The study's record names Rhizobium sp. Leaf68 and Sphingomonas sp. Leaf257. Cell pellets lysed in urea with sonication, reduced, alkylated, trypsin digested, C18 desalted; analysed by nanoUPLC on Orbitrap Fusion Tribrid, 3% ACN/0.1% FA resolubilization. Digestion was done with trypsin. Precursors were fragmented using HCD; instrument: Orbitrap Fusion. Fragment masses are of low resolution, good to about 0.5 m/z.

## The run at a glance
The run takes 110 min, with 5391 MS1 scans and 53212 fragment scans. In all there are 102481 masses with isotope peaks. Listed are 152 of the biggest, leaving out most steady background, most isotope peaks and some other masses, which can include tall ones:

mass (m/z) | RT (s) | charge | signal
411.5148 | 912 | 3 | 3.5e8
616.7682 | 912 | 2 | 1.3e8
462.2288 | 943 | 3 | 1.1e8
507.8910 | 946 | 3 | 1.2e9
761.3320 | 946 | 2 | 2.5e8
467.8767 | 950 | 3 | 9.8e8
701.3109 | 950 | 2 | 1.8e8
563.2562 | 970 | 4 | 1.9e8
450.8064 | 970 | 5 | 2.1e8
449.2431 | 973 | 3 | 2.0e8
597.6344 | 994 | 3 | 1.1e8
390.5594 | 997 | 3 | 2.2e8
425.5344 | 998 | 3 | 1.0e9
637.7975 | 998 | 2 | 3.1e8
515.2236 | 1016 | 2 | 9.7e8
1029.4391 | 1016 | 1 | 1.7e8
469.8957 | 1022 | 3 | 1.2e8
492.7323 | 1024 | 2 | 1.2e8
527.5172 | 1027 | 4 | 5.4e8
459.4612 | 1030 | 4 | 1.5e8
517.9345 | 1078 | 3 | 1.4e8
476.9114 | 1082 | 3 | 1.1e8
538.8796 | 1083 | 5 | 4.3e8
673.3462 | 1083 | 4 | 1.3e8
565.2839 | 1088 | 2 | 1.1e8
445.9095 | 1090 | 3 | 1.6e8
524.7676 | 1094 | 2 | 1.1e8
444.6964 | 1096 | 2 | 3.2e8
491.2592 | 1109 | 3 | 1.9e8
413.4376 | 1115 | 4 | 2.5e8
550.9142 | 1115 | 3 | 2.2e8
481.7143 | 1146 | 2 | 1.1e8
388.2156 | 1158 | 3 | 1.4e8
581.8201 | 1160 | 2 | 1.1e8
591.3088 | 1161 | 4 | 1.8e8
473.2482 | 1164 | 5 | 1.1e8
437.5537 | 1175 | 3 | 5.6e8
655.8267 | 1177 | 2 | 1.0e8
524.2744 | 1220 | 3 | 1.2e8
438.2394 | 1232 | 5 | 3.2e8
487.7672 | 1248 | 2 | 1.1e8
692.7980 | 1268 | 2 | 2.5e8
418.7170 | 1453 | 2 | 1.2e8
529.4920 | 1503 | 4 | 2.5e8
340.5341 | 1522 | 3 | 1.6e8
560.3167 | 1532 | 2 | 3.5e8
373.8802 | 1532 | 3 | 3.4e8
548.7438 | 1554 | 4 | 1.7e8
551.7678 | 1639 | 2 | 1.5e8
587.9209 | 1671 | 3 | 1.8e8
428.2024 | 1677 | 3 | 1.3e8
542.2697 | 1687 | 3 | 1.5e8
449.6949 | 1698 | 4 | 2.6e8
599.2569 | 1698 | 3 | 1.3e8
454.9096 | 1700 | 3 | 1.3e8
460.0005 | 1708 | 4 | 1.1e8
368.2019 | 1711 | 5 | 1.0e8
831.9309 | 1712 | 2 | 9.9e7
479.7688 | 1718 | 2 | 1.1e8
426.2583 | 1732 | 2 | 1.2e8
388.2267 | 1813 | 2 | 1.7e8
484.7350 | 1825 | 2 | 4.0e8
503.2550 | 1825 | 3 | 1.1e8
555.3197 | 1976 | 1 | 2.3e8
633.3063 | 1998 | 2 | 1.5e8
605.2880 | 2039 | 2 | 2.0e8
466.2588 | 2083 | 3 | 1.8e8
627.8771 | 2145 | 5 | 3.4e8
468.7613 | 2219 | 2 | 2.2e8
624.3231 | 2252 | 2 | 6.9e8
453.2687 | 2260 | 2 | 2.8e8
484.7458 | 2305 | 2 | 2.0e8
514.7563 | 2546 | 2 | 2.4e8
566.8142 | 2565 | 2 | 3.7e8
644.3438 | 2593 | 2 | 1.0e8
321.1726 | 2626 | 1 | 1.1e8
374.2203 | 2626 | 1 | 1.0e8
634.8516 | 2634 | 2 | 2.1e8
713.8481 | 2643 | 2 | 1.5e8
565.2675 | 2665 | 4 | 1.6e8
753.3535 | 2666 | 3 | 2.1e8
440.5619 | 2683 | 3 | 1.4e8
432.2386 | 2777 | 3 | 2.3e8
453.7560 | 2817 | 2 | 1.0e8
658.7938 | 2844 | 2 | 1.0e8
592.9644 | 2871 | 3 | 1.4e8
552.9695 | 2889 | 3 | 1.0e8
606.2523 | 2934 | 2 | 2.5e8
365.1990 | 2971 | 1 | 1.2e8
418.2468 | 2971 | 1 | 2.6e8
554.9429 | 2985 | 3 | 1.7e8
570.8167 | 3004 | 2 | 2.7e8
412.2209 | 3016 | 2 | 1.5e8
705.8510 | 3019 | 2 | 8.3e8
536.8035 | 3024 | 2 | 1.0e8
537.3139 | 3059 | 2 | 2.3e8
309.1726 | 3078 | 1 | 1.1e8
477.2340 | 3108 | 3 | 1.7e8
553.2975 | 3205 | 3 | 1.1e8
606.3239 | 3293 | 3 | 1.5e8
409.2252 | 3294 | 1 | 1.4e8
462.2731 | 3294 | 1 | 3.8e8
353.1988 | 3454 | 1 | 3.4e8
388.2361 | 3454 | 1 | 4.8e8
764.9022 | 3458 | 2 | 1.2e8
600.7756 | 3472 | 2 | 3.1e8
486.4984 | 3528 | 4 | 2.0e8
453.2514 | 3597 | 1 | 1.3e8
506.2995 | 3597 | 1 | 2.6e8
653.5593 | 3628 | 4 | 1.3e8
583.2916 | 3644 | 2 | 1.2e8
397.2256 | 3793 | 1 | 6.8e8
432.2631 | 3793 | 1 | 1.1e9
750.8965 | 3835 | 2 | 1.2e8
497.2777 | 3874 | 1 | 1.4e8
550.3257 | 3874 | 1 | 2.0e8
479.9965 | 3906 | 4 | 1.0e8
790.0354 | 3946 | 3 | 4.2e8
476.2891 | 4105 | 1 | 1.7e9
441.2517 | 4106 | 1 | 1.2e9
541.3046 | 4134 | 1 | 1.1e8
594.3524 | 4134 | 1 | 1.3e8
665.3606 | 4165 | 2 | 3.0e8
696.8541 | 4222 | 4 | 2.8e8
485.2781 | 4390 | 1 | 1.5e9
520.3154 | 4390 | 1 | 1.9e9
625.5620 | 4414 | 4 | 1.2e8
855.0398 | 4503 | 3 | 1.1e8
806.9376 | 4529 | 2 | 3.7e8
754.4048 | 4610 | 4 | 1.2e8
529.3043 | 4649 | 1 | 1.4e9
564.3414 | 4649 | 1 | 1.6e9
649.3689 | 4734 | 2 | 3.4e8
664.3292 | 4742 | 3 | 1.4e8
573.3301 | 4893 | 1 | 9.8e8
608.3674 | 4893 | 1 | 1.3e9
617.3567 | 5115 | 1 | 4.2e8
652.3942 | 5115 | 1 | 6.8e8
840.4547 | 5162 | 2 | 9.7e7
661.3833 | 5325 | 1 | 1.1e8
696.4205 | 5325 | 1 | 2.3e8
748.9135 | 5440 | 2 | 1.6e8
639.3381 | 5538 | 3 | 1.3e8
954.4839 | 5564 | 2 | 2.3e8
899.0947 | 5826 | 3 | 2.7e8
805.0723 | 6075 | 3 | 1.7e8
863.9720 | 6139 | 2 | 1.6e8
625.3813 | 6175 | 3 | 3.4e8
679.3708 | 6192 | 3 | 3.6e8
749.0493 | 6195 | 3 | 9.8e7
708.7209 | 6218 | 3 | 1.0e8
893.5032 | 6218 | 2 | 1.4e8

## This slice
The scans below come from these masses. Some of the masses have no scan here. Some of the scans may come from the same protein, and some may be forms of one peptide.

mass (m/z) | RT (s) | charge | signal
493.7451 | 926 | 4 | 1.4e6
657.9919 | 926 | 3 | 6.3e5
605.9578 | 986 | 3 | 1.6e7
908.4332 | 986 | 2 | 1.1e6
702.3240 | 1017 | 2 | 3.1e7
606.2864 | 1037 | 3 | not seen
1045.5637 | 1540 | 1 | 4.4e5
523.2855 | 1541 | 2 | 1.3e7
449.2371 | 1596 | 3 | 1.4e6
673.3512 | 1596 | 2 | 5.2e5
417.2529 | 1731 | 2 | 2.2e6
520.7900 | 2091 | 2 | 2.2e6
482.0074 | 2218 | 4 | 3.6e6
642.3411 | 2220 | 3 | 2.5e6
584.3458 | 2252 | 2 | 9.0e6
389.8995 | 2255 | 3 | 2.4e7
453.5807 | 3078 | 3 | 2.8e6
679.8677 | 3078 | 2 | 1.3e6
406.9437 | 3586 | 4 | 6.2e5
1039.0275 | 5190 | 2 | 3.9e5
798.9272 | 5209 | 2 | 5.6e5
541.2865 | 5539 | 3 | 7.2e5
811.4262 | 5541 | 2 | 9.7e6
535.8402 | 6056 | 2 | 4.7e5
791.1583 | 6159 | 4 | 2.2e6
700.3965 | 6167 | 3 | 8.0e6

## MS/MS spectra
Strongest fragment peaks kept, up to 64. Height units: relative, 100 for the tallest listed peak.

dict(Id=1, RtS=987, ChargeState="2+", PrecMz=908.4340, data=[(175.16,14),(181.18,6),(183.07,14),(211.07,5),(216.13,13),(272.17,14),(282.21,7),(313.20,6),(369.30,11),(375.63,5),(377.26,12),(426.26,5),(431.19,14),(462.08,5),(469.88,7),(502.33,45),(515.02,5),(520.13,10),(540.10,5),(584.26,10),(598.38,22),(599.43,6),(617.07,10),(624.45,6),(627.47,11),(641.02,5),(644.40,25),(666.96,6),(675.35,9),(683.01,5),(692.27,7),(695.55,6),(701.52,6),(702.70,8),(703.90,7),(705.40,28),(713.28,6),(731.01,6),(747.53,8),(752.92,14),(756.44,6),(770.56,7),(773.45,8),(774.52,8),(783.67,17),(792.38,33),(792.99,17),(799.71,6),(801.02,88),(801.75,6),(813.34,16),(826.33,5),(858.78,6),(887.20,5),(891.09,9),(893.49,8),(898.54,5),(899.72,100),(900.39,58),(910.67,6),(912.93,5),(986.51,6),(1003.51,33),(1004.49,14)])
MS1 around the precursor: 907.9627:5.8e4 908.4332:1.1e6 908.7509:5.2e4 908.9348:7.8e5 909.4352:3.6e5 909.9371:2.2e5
Marked peaks: y1 (175.16), y4 (431.19), y6 (644.40), y7 (773.45), y9 (1003.51), y9 2+ (502.33), y11 2+ (617.07), y15 2+ (801.02), b2 (216.13), b3 (313.20), b4 (426.26), b6 (584.26), b8 (813.34), y2-NH3 (272.17), y7-NH3 (756.44), y9-NH3 (986.51), parent-H2O 2+ (899.72), parent-NH3 2+ (900.39), y9 iso1 (1004.49)
Possible identities: {"SQPIASNDTEEGRAANR": "99%"}
From: OmpA family protein (N4G62_16525, A0ABU5LUM7, Sphingomonas sanguinis)

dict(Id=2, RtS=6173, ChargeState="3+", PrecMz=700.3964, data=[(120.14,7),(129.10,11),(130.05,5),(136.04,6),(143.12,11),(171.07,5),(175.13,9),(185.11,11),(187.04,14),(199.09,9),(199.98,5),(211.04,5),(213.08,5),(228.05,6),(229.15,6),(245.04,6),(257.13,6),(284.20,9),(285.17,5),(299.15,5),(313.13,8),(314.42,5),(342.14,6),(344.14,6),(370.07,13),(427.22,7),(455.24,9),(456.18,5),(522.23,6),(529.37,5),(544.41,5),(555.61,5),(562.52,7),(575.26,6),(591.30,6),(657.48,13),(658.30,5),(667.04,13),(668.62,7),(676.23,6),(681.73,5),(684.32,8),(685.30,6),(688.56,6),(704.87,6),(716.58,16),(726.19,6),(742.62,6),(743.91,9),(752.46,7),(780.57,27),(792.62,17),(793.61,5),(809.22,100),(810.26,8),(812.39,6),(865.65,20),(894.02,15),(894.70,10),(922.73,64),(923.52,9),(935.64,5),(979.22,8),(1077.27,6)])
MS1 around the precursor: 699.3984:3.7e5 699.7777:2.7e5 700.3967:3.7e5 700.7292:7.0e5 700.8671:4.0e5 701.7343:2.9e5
Marked peaks: y1 (175.13), y5 (544.41), y6 (657.48), y13 2+ (667.04), y14 2+ (716.58), y16 2+ (780.57), y17 2+ (809.22), y18 2+ (865.65), y19 2+ (894.02), y20 2+ (922.73), y21 2+ (979.22), b2 (143.12), b5 (370.07), y4-H2O (427.22), a6 (455.24), immonium Y (136.04), y6 iso1 (658.30)
Possible identities: {"AAIGGIGGAVGGYLLGDLVGGRR": "99%"}
From: OmpA family protein (N4G62_16525, A0ABU5LUM7, Sphingomonas sanguinis)

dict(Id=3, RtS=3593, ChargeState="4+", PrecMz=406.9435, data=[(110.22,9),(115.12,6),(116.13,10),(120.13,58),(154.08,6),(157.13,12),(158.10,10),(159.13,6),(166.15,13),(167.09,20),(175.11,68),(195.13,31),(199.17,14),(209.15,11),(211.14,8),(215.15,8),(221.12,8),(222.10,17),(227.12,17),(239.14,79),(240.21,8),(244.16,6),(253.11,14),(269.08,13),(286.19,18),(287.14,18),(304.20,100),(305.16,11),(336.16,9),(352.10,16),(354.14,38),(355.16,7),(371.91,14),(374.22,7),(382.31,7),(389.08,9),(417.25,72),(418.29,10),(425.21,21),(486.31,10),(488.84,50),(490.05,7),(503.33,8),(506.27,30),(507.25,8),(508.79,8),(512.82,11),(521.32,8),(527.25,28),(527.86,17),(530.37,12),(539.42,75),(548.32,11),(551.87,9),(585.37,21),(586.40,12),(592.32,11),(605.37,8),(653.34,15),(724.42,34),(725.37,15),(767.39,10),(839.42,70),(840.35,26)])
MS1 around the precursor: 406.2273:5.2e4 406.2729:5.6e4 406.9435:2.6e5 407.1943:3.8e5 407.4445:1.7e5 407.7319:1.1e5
Marked peaks: y1 (175.11), y2 (304.20), y3 (417.25), y3 2+ (209.15), y4 (548.32), y8 2+ (527.25), b2 (239.14), b3 (354.14), b4 (425.21), b9 2+ (539.42), y1-H2O (157.13), y2-H2O (286.19), b2-H2O (221.12), b3-H2O (336.16), a2 (211.14), b9-H2O 2+ or y4-H2O (530.37), immonium H (110.22), immonium F (120.13), b3 iso1 (355.16), y3 iso1 (418.29)
Possible identities: {"THDAFSRFDMLER": "99%"}
From: Phage shock protein (pspA, A0A147J5M1, Sphingomonas sanguinis)

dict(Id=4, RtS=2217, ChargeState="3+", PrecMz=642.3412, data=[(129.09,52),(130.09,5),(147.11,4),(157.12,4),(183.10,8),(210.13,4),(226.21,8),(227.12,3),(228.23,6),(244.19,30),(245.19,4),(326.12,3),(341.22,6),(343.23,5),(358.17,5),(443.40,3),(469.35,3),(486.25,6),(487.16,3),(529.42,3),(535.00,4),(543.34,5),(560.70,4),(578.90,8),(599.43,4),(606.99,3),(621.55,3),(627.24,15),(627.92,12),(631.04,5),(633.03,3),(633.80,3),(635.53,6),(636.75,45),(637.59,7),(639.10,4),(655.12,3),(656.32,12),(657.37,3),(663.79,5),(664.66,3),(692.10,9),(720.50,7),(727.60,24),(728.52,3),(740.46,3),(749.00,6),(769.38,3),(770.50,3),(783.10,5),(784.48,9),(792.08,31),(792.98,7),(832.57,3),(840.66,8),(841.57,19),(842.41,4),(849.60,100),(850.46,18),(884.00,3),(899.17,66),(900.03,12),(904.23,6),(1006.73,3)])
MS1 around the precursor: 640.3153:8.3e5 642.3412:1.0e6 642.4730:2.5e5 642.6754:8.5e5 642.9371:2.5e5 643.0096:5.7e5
Marked peaks: y1 (147.11), y2 (244.19), y3 (358.17), y5 (486.25), y6 (599.43), y7 (656.32), y8 (769.38), y13 2+ (627.24), y14 2+ (692.10), y15 2+ (727.60), y16 2+ (792.08), y17 2+ (849.60), y18 2+ (899.17), b2 (228.23), b3 (343.23), b11 2+ (578.90), b12 2+ (635.53), b14 2+ (720.50), b15 2+ (749.00), b16 2+ (784.48), b17 2+ (841.57), y1-H2O (129.09), y2-H2O (226.21), y3-NH3 (341.22), b2-H2O (210.13), parent-H2O 3+ (636.75), y5 iso1 (487.16), y7 iso1 (657.37)
Possible identities: {"KVDEAEGRAEALGLGANPK": "99%"}
From: Phage shock protein (pspA, A0A147J5M1, Sphingomonas sanguinis)

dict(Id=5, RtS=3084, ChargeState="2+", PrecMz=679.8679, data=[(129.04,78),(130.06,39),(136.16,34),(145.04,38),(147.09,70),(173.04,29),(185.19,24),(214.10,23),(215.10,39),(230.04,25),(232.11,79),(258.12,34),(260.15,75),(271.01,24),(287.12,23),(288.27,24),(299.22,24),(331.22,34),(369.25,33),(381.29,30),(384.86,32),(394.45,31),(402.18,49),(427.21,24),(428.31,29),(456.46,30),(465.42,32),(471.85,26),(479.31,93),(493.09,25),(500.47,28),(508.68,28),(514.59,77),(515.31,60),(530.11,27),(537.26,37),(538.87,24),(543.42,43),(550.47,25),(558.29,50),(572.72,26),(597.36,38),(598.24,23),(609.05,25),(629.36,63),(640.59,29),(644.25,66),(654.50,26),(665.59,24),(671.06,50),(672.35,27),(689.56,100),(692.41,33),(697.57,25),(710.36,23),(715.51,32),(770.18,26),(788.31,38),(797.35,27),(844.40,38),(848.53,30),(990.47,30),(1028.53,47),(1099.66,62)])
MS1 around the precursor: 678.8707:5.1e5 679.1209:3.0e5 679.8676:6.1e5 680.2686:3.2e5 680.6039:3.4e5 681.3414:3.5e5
Marked peaks: y1 (147.09), y2 (260.15), y3 (331.22), y4 (402.18), y5 (515.31), y7 (715.51), y9 2+ (465.42), y10 2+ (543.42), b8 (844.40), b9 2+ (479.31), b10 (1028.53), b11 2+ (550.47), y1-H2O (129.04), b6 or y6 (644.25), parent-H2O 2+ (671.06)
Possible identities: {"ASDRVDAELAALK": "99%"}
From: Phage shock protein (pspA, A0A147J5M1, Sphingomonas sanguinis)

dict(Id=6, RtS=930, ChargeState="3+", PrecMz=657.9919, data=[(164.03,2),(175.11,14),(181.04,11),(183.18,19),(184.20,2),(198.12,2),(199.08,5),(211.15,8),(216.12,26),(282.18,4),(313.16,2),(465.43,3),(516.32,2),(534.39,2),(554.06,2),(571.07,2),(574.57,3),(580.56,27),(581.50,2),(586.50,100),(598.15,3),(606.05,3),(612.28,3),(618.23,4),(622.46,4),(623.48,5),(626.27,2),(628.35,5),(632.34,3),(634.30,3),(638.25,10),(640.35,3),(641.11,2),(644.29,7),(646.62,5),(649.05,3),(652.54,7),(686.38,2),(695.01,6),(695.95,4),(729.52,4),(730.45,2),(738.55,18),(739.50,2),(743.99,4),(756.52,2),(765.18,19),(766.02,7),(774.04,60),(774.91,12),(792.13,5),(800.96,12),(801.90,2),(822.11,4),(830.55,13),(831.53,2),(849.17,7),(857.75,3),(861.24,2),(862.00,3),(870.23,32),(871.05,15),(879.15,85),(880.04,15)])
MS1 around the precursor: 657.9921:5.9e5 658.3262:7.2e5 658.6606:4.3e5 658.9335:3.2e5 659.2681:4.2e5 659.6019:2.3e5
Relative to scan 1, this peptide measures about 156.10 Da heavier. Recurring here: scan 1's b2 and y1. Moved by the same mass, divided by the ion's charge: scan 1's y9 2+ to 580.56 (y10 2+ here), y11 2+ to 695.01 (y12 2+ here), y15 2+ to 879.15 (y16 2+ here).
Marked peaks: y1 (175.11), y4 (516.32), y10 2+ (580.56), y11 2+ (638.25), y12 2+ (695.01), y13 2+ (738.55), y14 2+ (774.04), y15 2+ (830.55), y16 2+ (879.15), b2 (216.12), y16-H2O 2+ (870.23), b2-H2O (198.12), b2-NH3 (199.08), y16 3+ or b11 2+ (586.50), y14-H2O 2+ or y14-NH3 2+ (765.18)
Possible identities: {"SQPIASNDTEEGRAANRR": "99%"}
From: OmpA family protein (N4G62_16525, A0ABU5LUM7, Sphingomonas sanguinis)

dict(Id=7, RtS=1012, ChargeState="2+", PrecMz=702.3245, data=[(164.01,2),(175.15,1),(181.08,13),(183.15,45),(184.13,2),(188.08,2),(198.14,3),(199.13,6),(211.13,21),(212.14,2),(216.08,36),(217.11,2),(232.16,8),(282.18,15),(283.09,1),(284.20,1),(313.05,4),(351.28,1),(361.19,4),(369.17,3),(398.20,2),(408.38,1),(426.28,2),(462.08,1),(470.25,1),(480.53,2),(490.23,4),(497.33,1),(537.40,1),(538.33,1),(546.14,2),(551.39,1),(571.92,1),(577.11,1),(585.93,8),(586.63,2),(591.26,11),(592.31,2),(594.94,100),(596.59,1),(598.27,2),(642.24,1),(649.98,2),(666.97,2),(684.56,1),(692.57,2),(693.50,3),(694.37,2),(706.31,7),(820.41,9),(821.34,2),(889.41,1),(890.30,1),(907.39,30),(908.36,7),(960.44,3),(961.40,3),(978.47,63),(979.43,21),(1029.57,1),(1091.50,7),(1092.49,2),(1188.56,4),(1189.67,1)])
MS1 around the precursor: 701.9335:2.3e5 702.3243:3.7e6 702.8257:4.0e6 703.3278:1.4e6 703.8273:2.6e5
Relative to scan 1, the neutral mass is about 412.22 Da lighter. Shared peaks include scan 1's b2, b3, b4 and y1. Moved by the same mass, divided by the ion's charge: that scan's y6 to 232.16 (y2 here), y7 to 361.19 (y3 here), y9 to 591.26 (y5 here), y15 2+ to 594.94 (y11 2+ here).
Marked peaks: y1 (175.15), y2 (232.16), y3 (361.19), y4 (490.23), y5 (591.26), y6 (706.31), y7 (820.41), y8 (907.39), y9 (978.47), y10 (1091.50), y11 (1188.56), y11 2+ (594.94), b2 (216.08), b3 (313.05), b4 (426.28), y9-H2O (960.44), y9-NH3 (961.40), y11-H2O 2+ (585.93), y12-H2O 2+ (649.98), b2-H2O (198.14), b2-NH3 (199.13), parent-H2O 2+ (693.50), y5 iso1 (592.31), y7 iso1 (821.34), y8 iso1 (908.36), y9 iso1 (979.43), y10 iso1 (1092.49), y11 iso1 (1189.67)
Possible identities: {"SQPIASNDTEEGR": "99%"}
From: OmpA family protein (N4G62_16525, A0ABU5LUM7, Sphingomonas sanguinis)

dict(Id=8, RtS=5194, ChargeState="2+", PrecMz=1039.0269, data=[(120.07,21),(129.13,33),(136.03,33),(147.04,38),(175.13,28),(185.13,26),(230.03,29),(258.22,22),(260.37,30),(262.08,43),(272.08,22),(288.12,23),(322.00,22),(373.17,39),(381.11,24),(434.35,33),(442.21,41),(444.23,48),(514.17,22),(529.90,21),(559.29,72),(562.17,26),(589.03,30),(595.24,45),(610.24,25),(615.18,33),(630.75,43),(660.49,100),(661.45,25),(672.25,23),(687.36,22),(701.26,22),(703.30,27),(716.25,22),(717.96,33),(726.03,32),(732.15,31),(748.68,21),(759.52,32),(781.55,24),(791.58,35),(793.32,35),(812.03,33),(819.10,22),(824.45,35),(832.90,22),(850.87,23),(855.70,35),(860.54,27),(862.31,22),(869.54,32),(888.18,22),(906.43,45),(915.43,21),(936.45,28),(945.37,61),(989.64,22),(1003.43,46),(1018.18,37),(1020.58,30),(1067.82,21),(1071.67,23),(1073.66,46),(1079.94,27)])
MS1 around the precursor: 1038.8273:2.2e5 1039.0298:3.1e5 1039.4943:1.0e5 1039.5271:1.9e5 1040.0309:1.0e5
Marked peaks: no ion series assigned
Possible identities: unknown

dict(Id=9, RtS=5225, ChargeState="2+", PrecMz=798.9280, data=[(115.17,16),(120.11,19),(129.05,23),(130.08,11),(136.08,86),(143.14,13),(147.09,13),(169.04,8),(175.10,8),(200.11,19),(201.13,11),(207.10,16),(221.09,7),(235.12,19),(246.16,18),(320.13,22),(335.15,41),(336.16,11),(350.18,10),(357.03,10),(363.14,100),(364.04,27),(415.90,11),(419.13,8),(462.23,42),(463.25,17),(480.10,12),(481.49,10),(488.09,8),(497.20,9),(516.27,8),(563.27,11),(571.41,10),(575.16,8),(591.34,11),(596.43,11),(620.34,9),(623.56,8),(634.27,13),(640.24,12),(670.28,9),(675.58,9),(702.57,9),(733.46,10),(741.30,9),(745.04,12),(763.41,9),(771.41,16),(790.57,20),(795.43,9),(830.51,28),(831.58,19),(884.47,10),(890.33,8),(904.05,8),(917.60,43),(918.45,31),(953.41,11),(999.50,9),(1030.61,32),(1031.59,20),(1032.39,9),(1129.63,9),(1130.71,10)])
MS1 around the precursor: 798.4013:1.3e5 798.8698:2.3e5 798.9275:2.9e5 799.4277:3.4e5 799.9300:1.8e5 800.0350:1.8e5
Marked peaks: no ion series assigned
Possible identities: no confident match

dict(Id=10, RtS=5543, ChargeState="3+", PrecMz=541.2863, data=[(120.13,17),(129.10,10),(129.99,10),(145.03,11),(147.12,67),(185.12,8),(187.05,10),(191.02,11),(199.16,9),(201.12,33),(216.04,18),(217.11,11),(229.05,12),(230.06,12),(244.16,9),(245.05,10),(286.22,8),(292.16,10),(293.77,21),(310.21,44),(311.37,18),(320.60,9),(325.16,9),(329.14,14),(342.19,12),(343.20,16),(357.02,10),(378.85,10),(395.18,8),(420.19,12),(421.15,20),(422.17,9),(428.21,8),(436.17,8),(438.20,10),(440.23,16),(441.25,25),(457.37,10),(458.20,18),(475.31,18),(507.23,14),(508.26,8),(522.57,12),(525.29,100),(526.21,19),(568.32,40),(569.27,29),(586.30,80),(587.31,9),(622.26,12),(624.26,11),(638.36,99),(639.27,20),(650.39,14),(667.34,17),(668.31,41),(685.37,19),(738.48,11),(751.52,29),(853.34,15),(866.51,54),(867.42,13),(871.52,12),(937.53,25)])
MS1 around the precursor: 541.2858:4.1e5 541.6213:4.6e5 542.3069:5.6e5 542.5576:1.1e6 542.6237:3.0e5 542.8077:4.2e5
Marked peaks: y1 (147.12), y2 (310.21), y3 (438.20), y4 (525.29), y5 (638.36), y6 (751.52), y7 (866.51), y8 (937.53), b3 (343.20), b4 (458.20), b5 (586.30), b6 (685.37), b7 2+ (378.85), b8 (871.52), b8 2+ (436.17), y1-H2O (129.10), y2-H2O (292.16), y3-H2O (420.19), y4-H2O (507.23), b3-H2O (325.16), b4-H2O (440.23), b4-NH3 (441.25), b5-H2O (568.32), b6-H2O (667.34), b6-NH3 (668.31), y4 iso1 (526.21), b5 iso1 (587.31), y5 iso1 (639.27), y7 iso1 (867.42)
Possible identities: {"QTLDQVADILSQYK": "99%"}
From: OmpA family protein (N4G62_16525, A0ABU5LUM7, Sphingomonas sanguinis)

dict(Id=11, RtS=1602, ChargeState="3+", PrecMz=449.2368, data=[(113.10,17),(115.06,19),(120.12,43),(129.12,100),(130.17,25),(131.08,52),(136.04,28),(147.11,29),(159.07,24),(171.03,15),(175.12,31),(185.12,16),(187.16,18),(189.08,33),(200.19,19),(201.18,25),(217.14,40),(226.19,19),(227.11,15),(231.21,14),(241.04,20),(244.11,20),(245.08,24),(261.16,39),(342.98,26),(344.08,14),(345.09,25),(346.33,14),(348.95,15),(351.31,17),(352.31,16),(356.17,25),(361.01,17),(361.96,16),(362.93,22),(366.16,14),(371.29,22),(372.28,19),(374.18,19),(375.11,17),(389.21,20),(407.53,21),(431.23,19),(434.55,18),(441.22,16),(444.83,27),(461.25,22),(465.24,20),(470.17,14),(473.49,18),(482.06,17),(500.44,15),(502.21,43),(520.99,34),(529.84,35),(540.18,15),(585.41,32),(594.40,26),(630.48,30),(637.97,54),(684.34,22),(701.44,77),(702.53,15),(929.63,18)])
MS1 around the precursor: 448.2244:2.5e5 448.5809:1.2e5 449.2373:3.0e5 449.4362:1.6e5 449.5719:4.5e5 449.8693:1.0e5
Marked peaks: y1 (147.11), y2 (261.16), y3 (389.21), y4 (502.21), y5 (630.48), y6 (701.44), y6 2+ (351.31), y8 (929.63), y8 2+ (465.24), y9 2+ (529.84), y10 2+ (594.40), y11 2+ (637.97), b2 (159.07), y1-H2O (129.12), y2-NH3 (244.11), a2 (131.08), y6 iso1 (702.53)
Possible identities: {"ASEEDIAKLQNK": "99%"}
From: Phage shock protein (pspA, A0A147J5M1, Sphingomonas sanguinis)

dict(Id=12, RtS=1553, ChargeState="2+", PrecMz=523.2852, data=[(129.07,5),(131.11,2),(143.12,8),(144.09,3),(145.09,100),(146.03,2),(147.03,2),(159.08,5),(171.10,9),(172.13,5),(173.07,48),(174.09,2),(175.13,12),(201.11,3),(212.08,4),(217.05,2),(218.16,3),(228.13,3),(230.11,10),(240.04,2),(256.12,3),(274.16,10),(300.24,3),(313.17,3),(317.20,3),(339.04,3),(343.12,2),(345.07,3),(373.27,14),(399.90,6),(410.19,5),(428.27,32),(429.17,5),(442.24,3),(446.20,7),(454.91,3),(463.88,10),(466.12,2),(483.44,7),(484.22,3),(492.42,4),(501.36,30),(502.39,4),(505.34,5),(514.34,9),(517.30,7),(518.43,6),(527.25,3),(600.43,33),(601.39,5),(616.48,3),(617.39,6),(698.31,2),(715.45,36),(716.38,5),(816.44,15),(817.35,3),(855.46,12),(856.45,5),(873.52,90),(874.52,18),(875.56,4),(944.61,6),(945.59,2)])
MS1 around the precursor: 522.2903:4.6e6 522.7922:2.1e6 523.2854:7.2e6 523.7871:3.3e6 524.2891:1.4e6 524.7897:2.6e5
Marked peaks: y1 (175.13), y2 (274.16), y3 (373.27), y4 (501.36), y5 (600.43), y6 (715.45), y7 (816.44), y8 (873.52), y9 (944.61), b2 (173.07), b3 (230.11), b5 (446.20), y8-H2O (855.46), y9-H2O 2+ (463.88), b3-H2O (212.08), b4-H2O (313.17), b6-H2O (527.25), a2 (145.09), a6 (517.30), b5-H2O or y8-H2O 2+ (428.27), parent-H2O 2+ (514.34), y4 iso1 (502.39), y5 iso1 (601.39), y6 iso1 (716.38), y7 iso1 (817.35), y8 iso1 (874.52), y9 iso1 (945.59)
Possible identities: {"TAGTDVQVVR": "99%"}
From: OmpA family protein (N4G62_16525, A0ABU5LUM7, Sphingomonas sanguinis)

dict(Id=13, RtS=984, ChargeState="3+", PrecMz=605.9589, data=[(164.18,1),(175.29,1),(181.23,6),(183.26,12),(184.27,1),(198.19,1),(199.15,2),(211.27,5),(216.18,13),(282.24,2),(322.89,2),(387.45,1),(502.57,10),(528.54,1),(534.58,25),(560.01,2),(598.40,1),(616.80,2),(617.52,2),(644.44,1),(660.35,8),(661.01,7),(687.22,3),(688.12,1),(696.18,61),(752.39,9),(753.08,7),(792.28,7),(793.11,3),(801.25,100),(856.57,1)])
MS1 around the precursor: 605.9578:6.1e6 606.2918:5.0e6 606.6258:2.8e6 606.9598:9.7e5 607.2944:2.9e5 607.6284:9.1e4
Same neutral mass as scan 1, at another charge and at about the same time. Shared peaks include scan 1's b2, y9 2+ and y15 2+.
Marked peaks: y9 2+ (502.57), y12 2+ (660.35), y13 2+ (696.18), y14 2+ (752.39), y15 2+ (801.25), y15 3+ (534.58), b2 (216.18), b2-NH3 (199.15)
Possible identities: {"SQPIASNDTEEGRAANR": "99%"}
From: OmpA family protein (N4G62_16525, A0ABU5LUM7, Sphingomonas sanguinis)

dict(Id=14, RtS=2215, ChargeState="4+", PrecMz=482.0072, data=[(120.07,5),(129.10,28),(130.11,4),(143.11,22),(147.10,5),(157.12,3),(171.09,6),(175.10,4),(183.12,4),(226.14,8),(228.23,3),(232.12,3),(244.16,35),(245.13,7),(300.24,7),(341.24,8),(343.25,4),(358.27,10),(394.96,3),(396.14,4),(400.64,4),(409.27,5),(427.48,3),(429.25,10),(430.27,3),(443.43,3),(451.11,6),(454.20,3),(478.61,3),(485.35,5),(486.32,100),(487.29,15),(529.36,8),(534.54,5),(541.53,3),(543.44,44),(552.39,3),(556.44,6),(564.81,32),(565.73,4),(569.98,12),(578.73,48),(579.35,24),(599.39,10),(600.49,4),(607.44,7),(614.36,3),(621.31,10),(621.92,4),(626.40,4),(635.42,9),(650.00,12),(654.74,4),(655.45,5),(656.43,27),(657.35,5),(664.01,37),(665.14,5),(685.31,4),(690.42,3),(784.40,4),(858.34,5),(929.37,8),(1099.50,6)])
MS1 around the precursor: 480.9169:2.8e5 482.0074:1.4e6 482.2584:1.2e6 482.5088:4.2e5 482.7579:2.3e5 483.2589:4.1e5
Same neutral mass as scan 4, at another charge and at about the same time. Recurring here: that scan's b12 2+, b16 2+, y1, y2, y3, y5, y6 and y7.
Marked peaks: y1 (147.10), y2 (244.16), y3 (358.27), y4 (429.25), y5 (486.32), y6 (599.39), y6 2+ (300.24), y7 (656.43), b2 (228.23), b3 (343.25), b10 2+ (543.44), b11 2+ (578.73), b12 2+ (635.42), b13 2+ (664.01), b16 2+ (784.40), y1-H2O (129.10), y2-H2O (226.14), y3-NH3 (341.24), b11-H2O 2+ (569.98), y4 iso1 (430.27), y5 iso1 (487.29), y6 iso1 (600.49), y7 iso1 (657.35)
Possible identities: {"KVDEAEGRAEALGLGANPK": "99%"}
From: Phage shock protein (pspA, A0A147J5M1, Sphingomonas sanguinis)

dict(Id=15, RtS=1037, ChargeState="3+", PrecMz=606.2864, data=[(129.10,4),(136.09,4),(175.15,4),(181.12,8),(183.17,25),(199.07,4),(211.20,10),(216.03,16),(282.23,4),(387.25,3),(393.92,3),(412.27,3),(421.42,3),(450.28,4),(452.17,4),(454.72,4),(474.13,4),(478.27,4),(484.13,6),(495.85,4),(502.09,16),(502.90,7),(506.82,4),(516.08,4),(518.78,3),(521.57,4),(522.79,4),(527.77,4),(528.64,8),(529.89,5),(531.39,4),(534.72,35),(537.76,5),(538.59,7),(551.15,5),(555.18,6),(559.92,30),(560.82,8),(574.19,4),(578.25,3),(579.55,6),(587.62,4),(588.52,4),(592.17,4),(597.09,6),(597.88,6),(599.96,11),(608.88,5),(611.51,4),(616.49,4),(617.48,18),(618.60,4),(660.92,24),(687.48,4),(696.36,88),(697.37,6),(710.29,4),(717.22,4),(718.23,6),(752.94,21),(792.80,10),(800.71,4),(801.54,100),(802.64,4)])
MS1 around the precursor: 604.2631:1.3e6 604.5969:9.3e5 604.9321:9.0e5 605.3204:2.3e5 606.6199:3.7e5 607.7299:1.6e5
Compared with scan 13, the neutral mass is about 0.98 Da heavier. Shared peaks include scan 13's b2, y9 2+, y13 2+, y15 2+ and y15 3+.
Marked peaks: y1 (175.15), y9 2+ (502.09), y10 2+ (559.92), y11 2+ (617.48), y12 2+ (660.92), y13 2+ (696.36), y14 2+ (752.94), y15 2+ (801.54), y15 3+ (534.72), b2 (216.03), y15-H2O 2+ or y15-NH3 2+ (792.80)
Possible identities: {"SQPIASN(deam)DTEEGRAANR": "75%", "SQPIASNDTEEGRAAN(deam)R": "20%"}
From: OmpA family protein (N4G62_16525, A0ABU5LUM7, Sphingomonas sanguinis)

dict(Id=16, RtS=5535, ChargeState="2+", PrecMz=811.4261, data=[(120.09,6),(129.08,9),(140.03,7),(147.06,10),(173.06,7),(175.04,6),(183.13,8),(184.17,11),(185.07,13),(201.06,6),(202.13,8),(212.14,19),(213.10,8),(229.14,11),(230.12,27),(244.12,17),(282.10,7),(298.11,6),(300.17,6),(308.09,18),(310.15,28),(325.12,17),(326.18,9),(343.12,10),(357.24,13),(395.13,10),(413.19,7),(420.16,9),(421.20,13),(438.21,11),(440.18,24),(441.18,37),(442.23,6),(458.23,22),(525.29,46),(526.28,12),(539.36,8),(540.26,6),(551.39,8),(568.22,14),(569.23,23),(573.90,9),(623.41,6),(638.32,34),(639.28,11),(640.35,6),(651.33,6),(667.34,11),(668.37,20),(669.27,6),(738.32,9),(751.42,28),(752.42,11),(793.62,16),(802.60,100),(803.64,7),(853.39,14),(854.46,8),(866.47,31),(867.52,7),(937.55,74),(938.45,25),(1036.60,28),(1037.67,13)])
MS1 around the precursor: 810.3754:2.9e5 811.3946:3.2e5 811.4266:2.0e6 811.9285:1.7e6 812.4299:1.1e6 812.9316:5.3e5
Same neutral mass as scan 10, in a different charge state and at about the same time. The peaks in common include scan 10's y1, y2, y3, y4, y5, y6, y7 and y8.
Marked peaks: y1 (147.06), y2 (310.15), y3 (438.21), y4 (525.29), y5 (638.32), y6 (751.42), y7 (866.47), y8 (937.55), y9 (1036.60), b2 (230.12), b3 (343.12), b4 (458.23), y1-H2O (129.08), y3-H2O (420.16), y3-NH3 (421.20), b2-H2O (212.14), b3-H2O (325.12), b4-H2O (440.18), b4-NH3 (441.18), b5-H2O (568.22), b5-NH3 (569.23), b6-H2O (667.34), b6-NH3 (668.37), b8-H2O (853.39), a2 (202.13), b7-H2O or y13-H2O 2+ (738.32), parent-H2O 2+ (802.60), b4-NH3 iso1 (442.23), y4 iso1 (526.28), y5 iso1 (639.28), b6-NH3 iso1 (669.27), y6 iso1 (752.42), y7 iso1 (867.52), y8 iso1 (938.45), y9 iso1 (1037.67)
Possible identities: {"QTLDQVADILSQYK": "99%"}
From: OmpA family protein (N4G62_16525, A0ABU5LUM7, Sphingomonas sanguinis)

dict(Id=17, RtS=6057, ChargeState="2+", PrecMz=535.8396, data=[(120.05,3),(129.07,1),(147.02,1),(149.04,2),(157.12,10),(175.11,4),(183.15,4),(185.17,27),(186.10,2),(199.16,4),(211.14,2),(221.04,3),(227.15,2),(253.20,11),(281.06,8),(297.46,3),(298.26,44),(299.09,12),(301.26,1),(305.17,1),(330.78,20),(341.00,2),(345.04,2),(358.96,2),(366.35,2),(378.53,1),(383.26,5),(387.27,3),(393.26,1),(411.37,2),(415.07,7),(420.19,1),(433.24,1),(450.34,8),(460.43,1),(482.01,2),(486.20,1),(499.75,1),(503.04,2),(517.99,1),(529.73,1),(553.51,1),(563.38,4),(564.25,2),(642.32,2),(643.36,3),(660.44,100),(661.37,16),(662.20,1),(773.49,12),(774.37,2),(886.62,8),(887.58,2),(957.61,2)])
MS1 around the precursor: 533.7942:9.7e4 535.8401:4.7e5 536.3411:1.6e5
Marked peaks: y1 (175.11), y4 (450.34), y5 (563.38), y6 (660.44), y6 2+ (330.78), y7 (773.49), y7 2+ (387.27), y8 (886.62), b2 (185.17), b3 (298.26), b4 (411.37), y6-NH3 (643.36), a4 (383.26), y1-H2O or a2 (157.12), immonium F (120.05), y5 iso1 (564.25), y6 iso1 (661.37), y7 iso1 (774.37), y8 iso1 (887.58)
Possible identities: {"LALLPIGAFR": "99%"}
From: Zn-dependent hydrolase (NS319_19065, A0A147HR80, Sphingomonas sanguinis)

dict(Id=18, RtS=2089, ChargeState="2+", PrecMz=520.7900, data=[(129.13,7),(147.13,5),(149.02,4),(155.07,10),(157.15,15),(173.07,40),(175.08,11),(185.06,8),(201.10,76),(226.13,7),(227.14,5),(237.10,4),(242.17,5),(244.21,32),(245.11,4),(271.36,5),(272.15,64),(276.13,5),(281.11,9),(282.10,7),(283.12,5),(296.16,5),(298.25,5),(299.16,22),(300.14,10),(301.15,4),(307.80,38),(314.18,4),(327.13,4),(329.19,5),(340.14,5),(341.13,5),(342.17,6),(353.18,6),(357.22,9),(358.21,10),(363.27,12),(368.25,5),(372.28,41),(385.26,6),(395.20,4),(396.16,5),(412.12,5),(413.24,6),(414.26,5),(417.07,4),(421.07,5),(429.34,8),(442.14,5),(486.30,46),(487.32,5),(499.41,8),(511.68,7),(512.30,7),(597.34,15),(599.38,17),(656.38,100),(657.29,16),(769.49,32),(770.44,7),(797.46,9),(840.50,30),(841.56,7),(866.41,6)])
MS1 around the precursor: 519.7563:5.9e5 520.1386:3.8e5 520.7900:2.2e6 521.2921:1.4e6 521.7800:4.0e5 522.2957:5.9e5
Relative to scan 14, this peptide measures about 884.43 Da lighter. Shared peaks include scan 14's y1, y2, y3, y4, y5, y6 and y7.
Marked peaks: y1 (147.13), y2 (244.21), y3 (358.21), y4 (429.34), y5 (486.30), y6 (599.38), y7 (656.38), y8 (769.49), y9 (840.50), b2 (201.10), b3 (272.15), b4 (385.26), b9 (797.46), y1-H2O (129.13), y2-H2O (226.13), a2 (173.07), a4 (357.22), y5 iso1 (487.32), y7 iso1 (657.29), y8 iso1 (770.44), y9 iso1 (841.56)
Possible identities: {"AEALGLGANPK": "99%"}
From: Phage shock protein (pspA, A0A147J5M1, Sphingomonas sanguinis)

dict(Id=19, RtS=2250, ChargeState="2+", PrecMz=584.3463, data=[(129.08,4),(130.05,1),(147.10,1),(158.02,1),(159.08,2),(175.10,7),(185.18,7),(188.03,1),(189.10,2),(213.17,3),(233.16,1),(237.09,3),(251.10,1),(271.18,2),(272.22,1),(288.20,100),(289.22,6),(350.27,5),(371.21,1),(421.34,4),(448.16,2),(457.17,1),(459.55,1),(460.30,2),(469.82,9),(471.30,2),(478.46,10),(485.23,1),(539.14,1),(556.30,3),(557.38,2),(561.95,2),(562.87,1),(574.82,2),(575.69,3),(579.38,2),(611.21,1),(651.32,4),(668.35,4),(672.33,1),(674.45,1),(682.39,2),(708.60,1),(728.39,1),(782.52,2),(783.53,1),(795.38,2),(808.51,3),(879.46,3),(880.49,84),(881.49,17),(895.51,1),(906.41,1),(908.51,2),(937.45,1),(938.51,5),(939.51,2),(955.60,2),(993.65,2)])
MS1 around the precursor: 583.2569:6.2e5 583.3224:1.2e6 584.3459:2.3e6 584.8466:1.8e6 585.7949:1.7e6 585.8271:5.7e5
Marked peaks: y1 (175.10), y2 (288.20), y8 (955.60), y8 2+ (478.46), b2 (213.17), b8 (880.49), y8-NH3 (938.51), a2 (185.18), b8 iso1 (881.49), y8-NH3 iso1 (939.51)
Possible identities: {"IVPIREGDLR": "85%", "something unlisted": "15%"}
From: OmpA family protein (N4G62_16525, A0ABU5LUM7, Sphingomonas sanguinis)

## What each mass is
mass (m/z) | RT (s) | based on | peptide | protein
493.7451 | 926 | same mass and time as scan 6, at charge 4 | SQPIASNDTEEGRAANRR | OmpA family protein (A0ABU5LUM7)
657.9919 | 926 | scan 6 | SQPIASNDTEEGRAANRR | OmpA family protein (A0ABU5LUM7)
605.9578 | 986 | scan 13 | SQPIASNDTEEGRAANR | OmpA family protein (A0ABU5LUM7)
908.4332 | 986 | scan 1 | SQPIASNDTEEGRAANR | OmpA family protein (A0ABU5LUM7)
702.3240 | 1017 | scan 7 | SQPIASNDTEEGR | OmpA family protein (A0ABU5LUM7)
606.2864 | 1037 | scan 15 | SQPIASN(deam)DTEEGRAANR (site uncertain) | OmpA family protein (A0ABU5LUM7)
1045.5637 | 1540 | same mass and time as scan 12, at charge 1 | TAGTDVQVVR | OmpA family protein (A0ABU5LUM7)
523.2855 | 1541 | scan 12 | TAGTDVQVVR | OmpA family protein (A0ABU5LUM7)
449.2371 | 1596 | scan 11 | ASEEDIAKLQNK | pspA
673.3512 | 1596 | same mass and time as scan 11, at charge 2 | ASEEDIAKLQNK | pspA
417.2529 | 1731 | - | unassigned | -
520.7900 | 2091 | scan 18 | AEALGLGANPK | pspA
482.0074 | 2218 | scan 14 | KVDEAEGRAEALGLGANPK | pspA
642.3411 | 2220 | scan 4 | KVDEAEGRAEALGLGANPK | pspA
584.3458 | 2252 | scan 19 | IVPIREGDLR | OmpA family protein (A0ABU5LUM7)
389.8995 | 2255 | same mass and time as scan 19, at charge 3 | IVPIREGDLR | OmpA family protein (A0ABU5LUM7)
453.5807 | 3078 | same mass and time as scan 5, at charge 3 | ASDRVDAELAALK | pspA
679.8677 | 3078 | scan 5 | ASDRVDAELAALK | pspA
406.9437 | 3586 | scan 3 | THDAFSRFDMLER | pspA
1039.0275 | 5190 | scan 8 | unassigned | -
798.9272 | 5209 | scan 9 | unassigned | -
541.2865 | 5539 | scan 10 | QTLDQVADILSQYK | OmpA family protein (A0ABU5LUM7)
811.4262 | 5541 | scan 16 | QTLDQVADILSQYK | OmpA family protein (A0ABU5LUM7)
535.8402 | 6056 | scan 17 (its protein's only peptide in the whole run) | LALLPIGAFR | Zn-dependent hydrolase (A0A147HR80) (rests on one peptide)
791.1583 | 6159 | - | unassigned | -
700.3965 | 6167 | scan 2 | AAIGGIGGAVGGYLLGDLVGGRR | OmpA family protein (A0ABU5LUM7)

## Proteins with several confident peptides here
- Scans 1, 2, 6, 7, 10, 12, 13, 15, 16 and 19: 7 peptides of OmpA family protein (N4G62_16525, A0ABU5LUM7, Sphingomonas sanguinis). These scans cover residues 36-58, 92-101, 129-142, 194-211 and 216-225 of its 225 residues.
- Scans 3, 4, 5, 11, 14 and 18: 5 peptides of Phage shock protein (pspA, A0A147J5M1, Sphingomonas sanguinis). These scans cover residues 117-128, 161-192 and 203-215 of its 222 residues.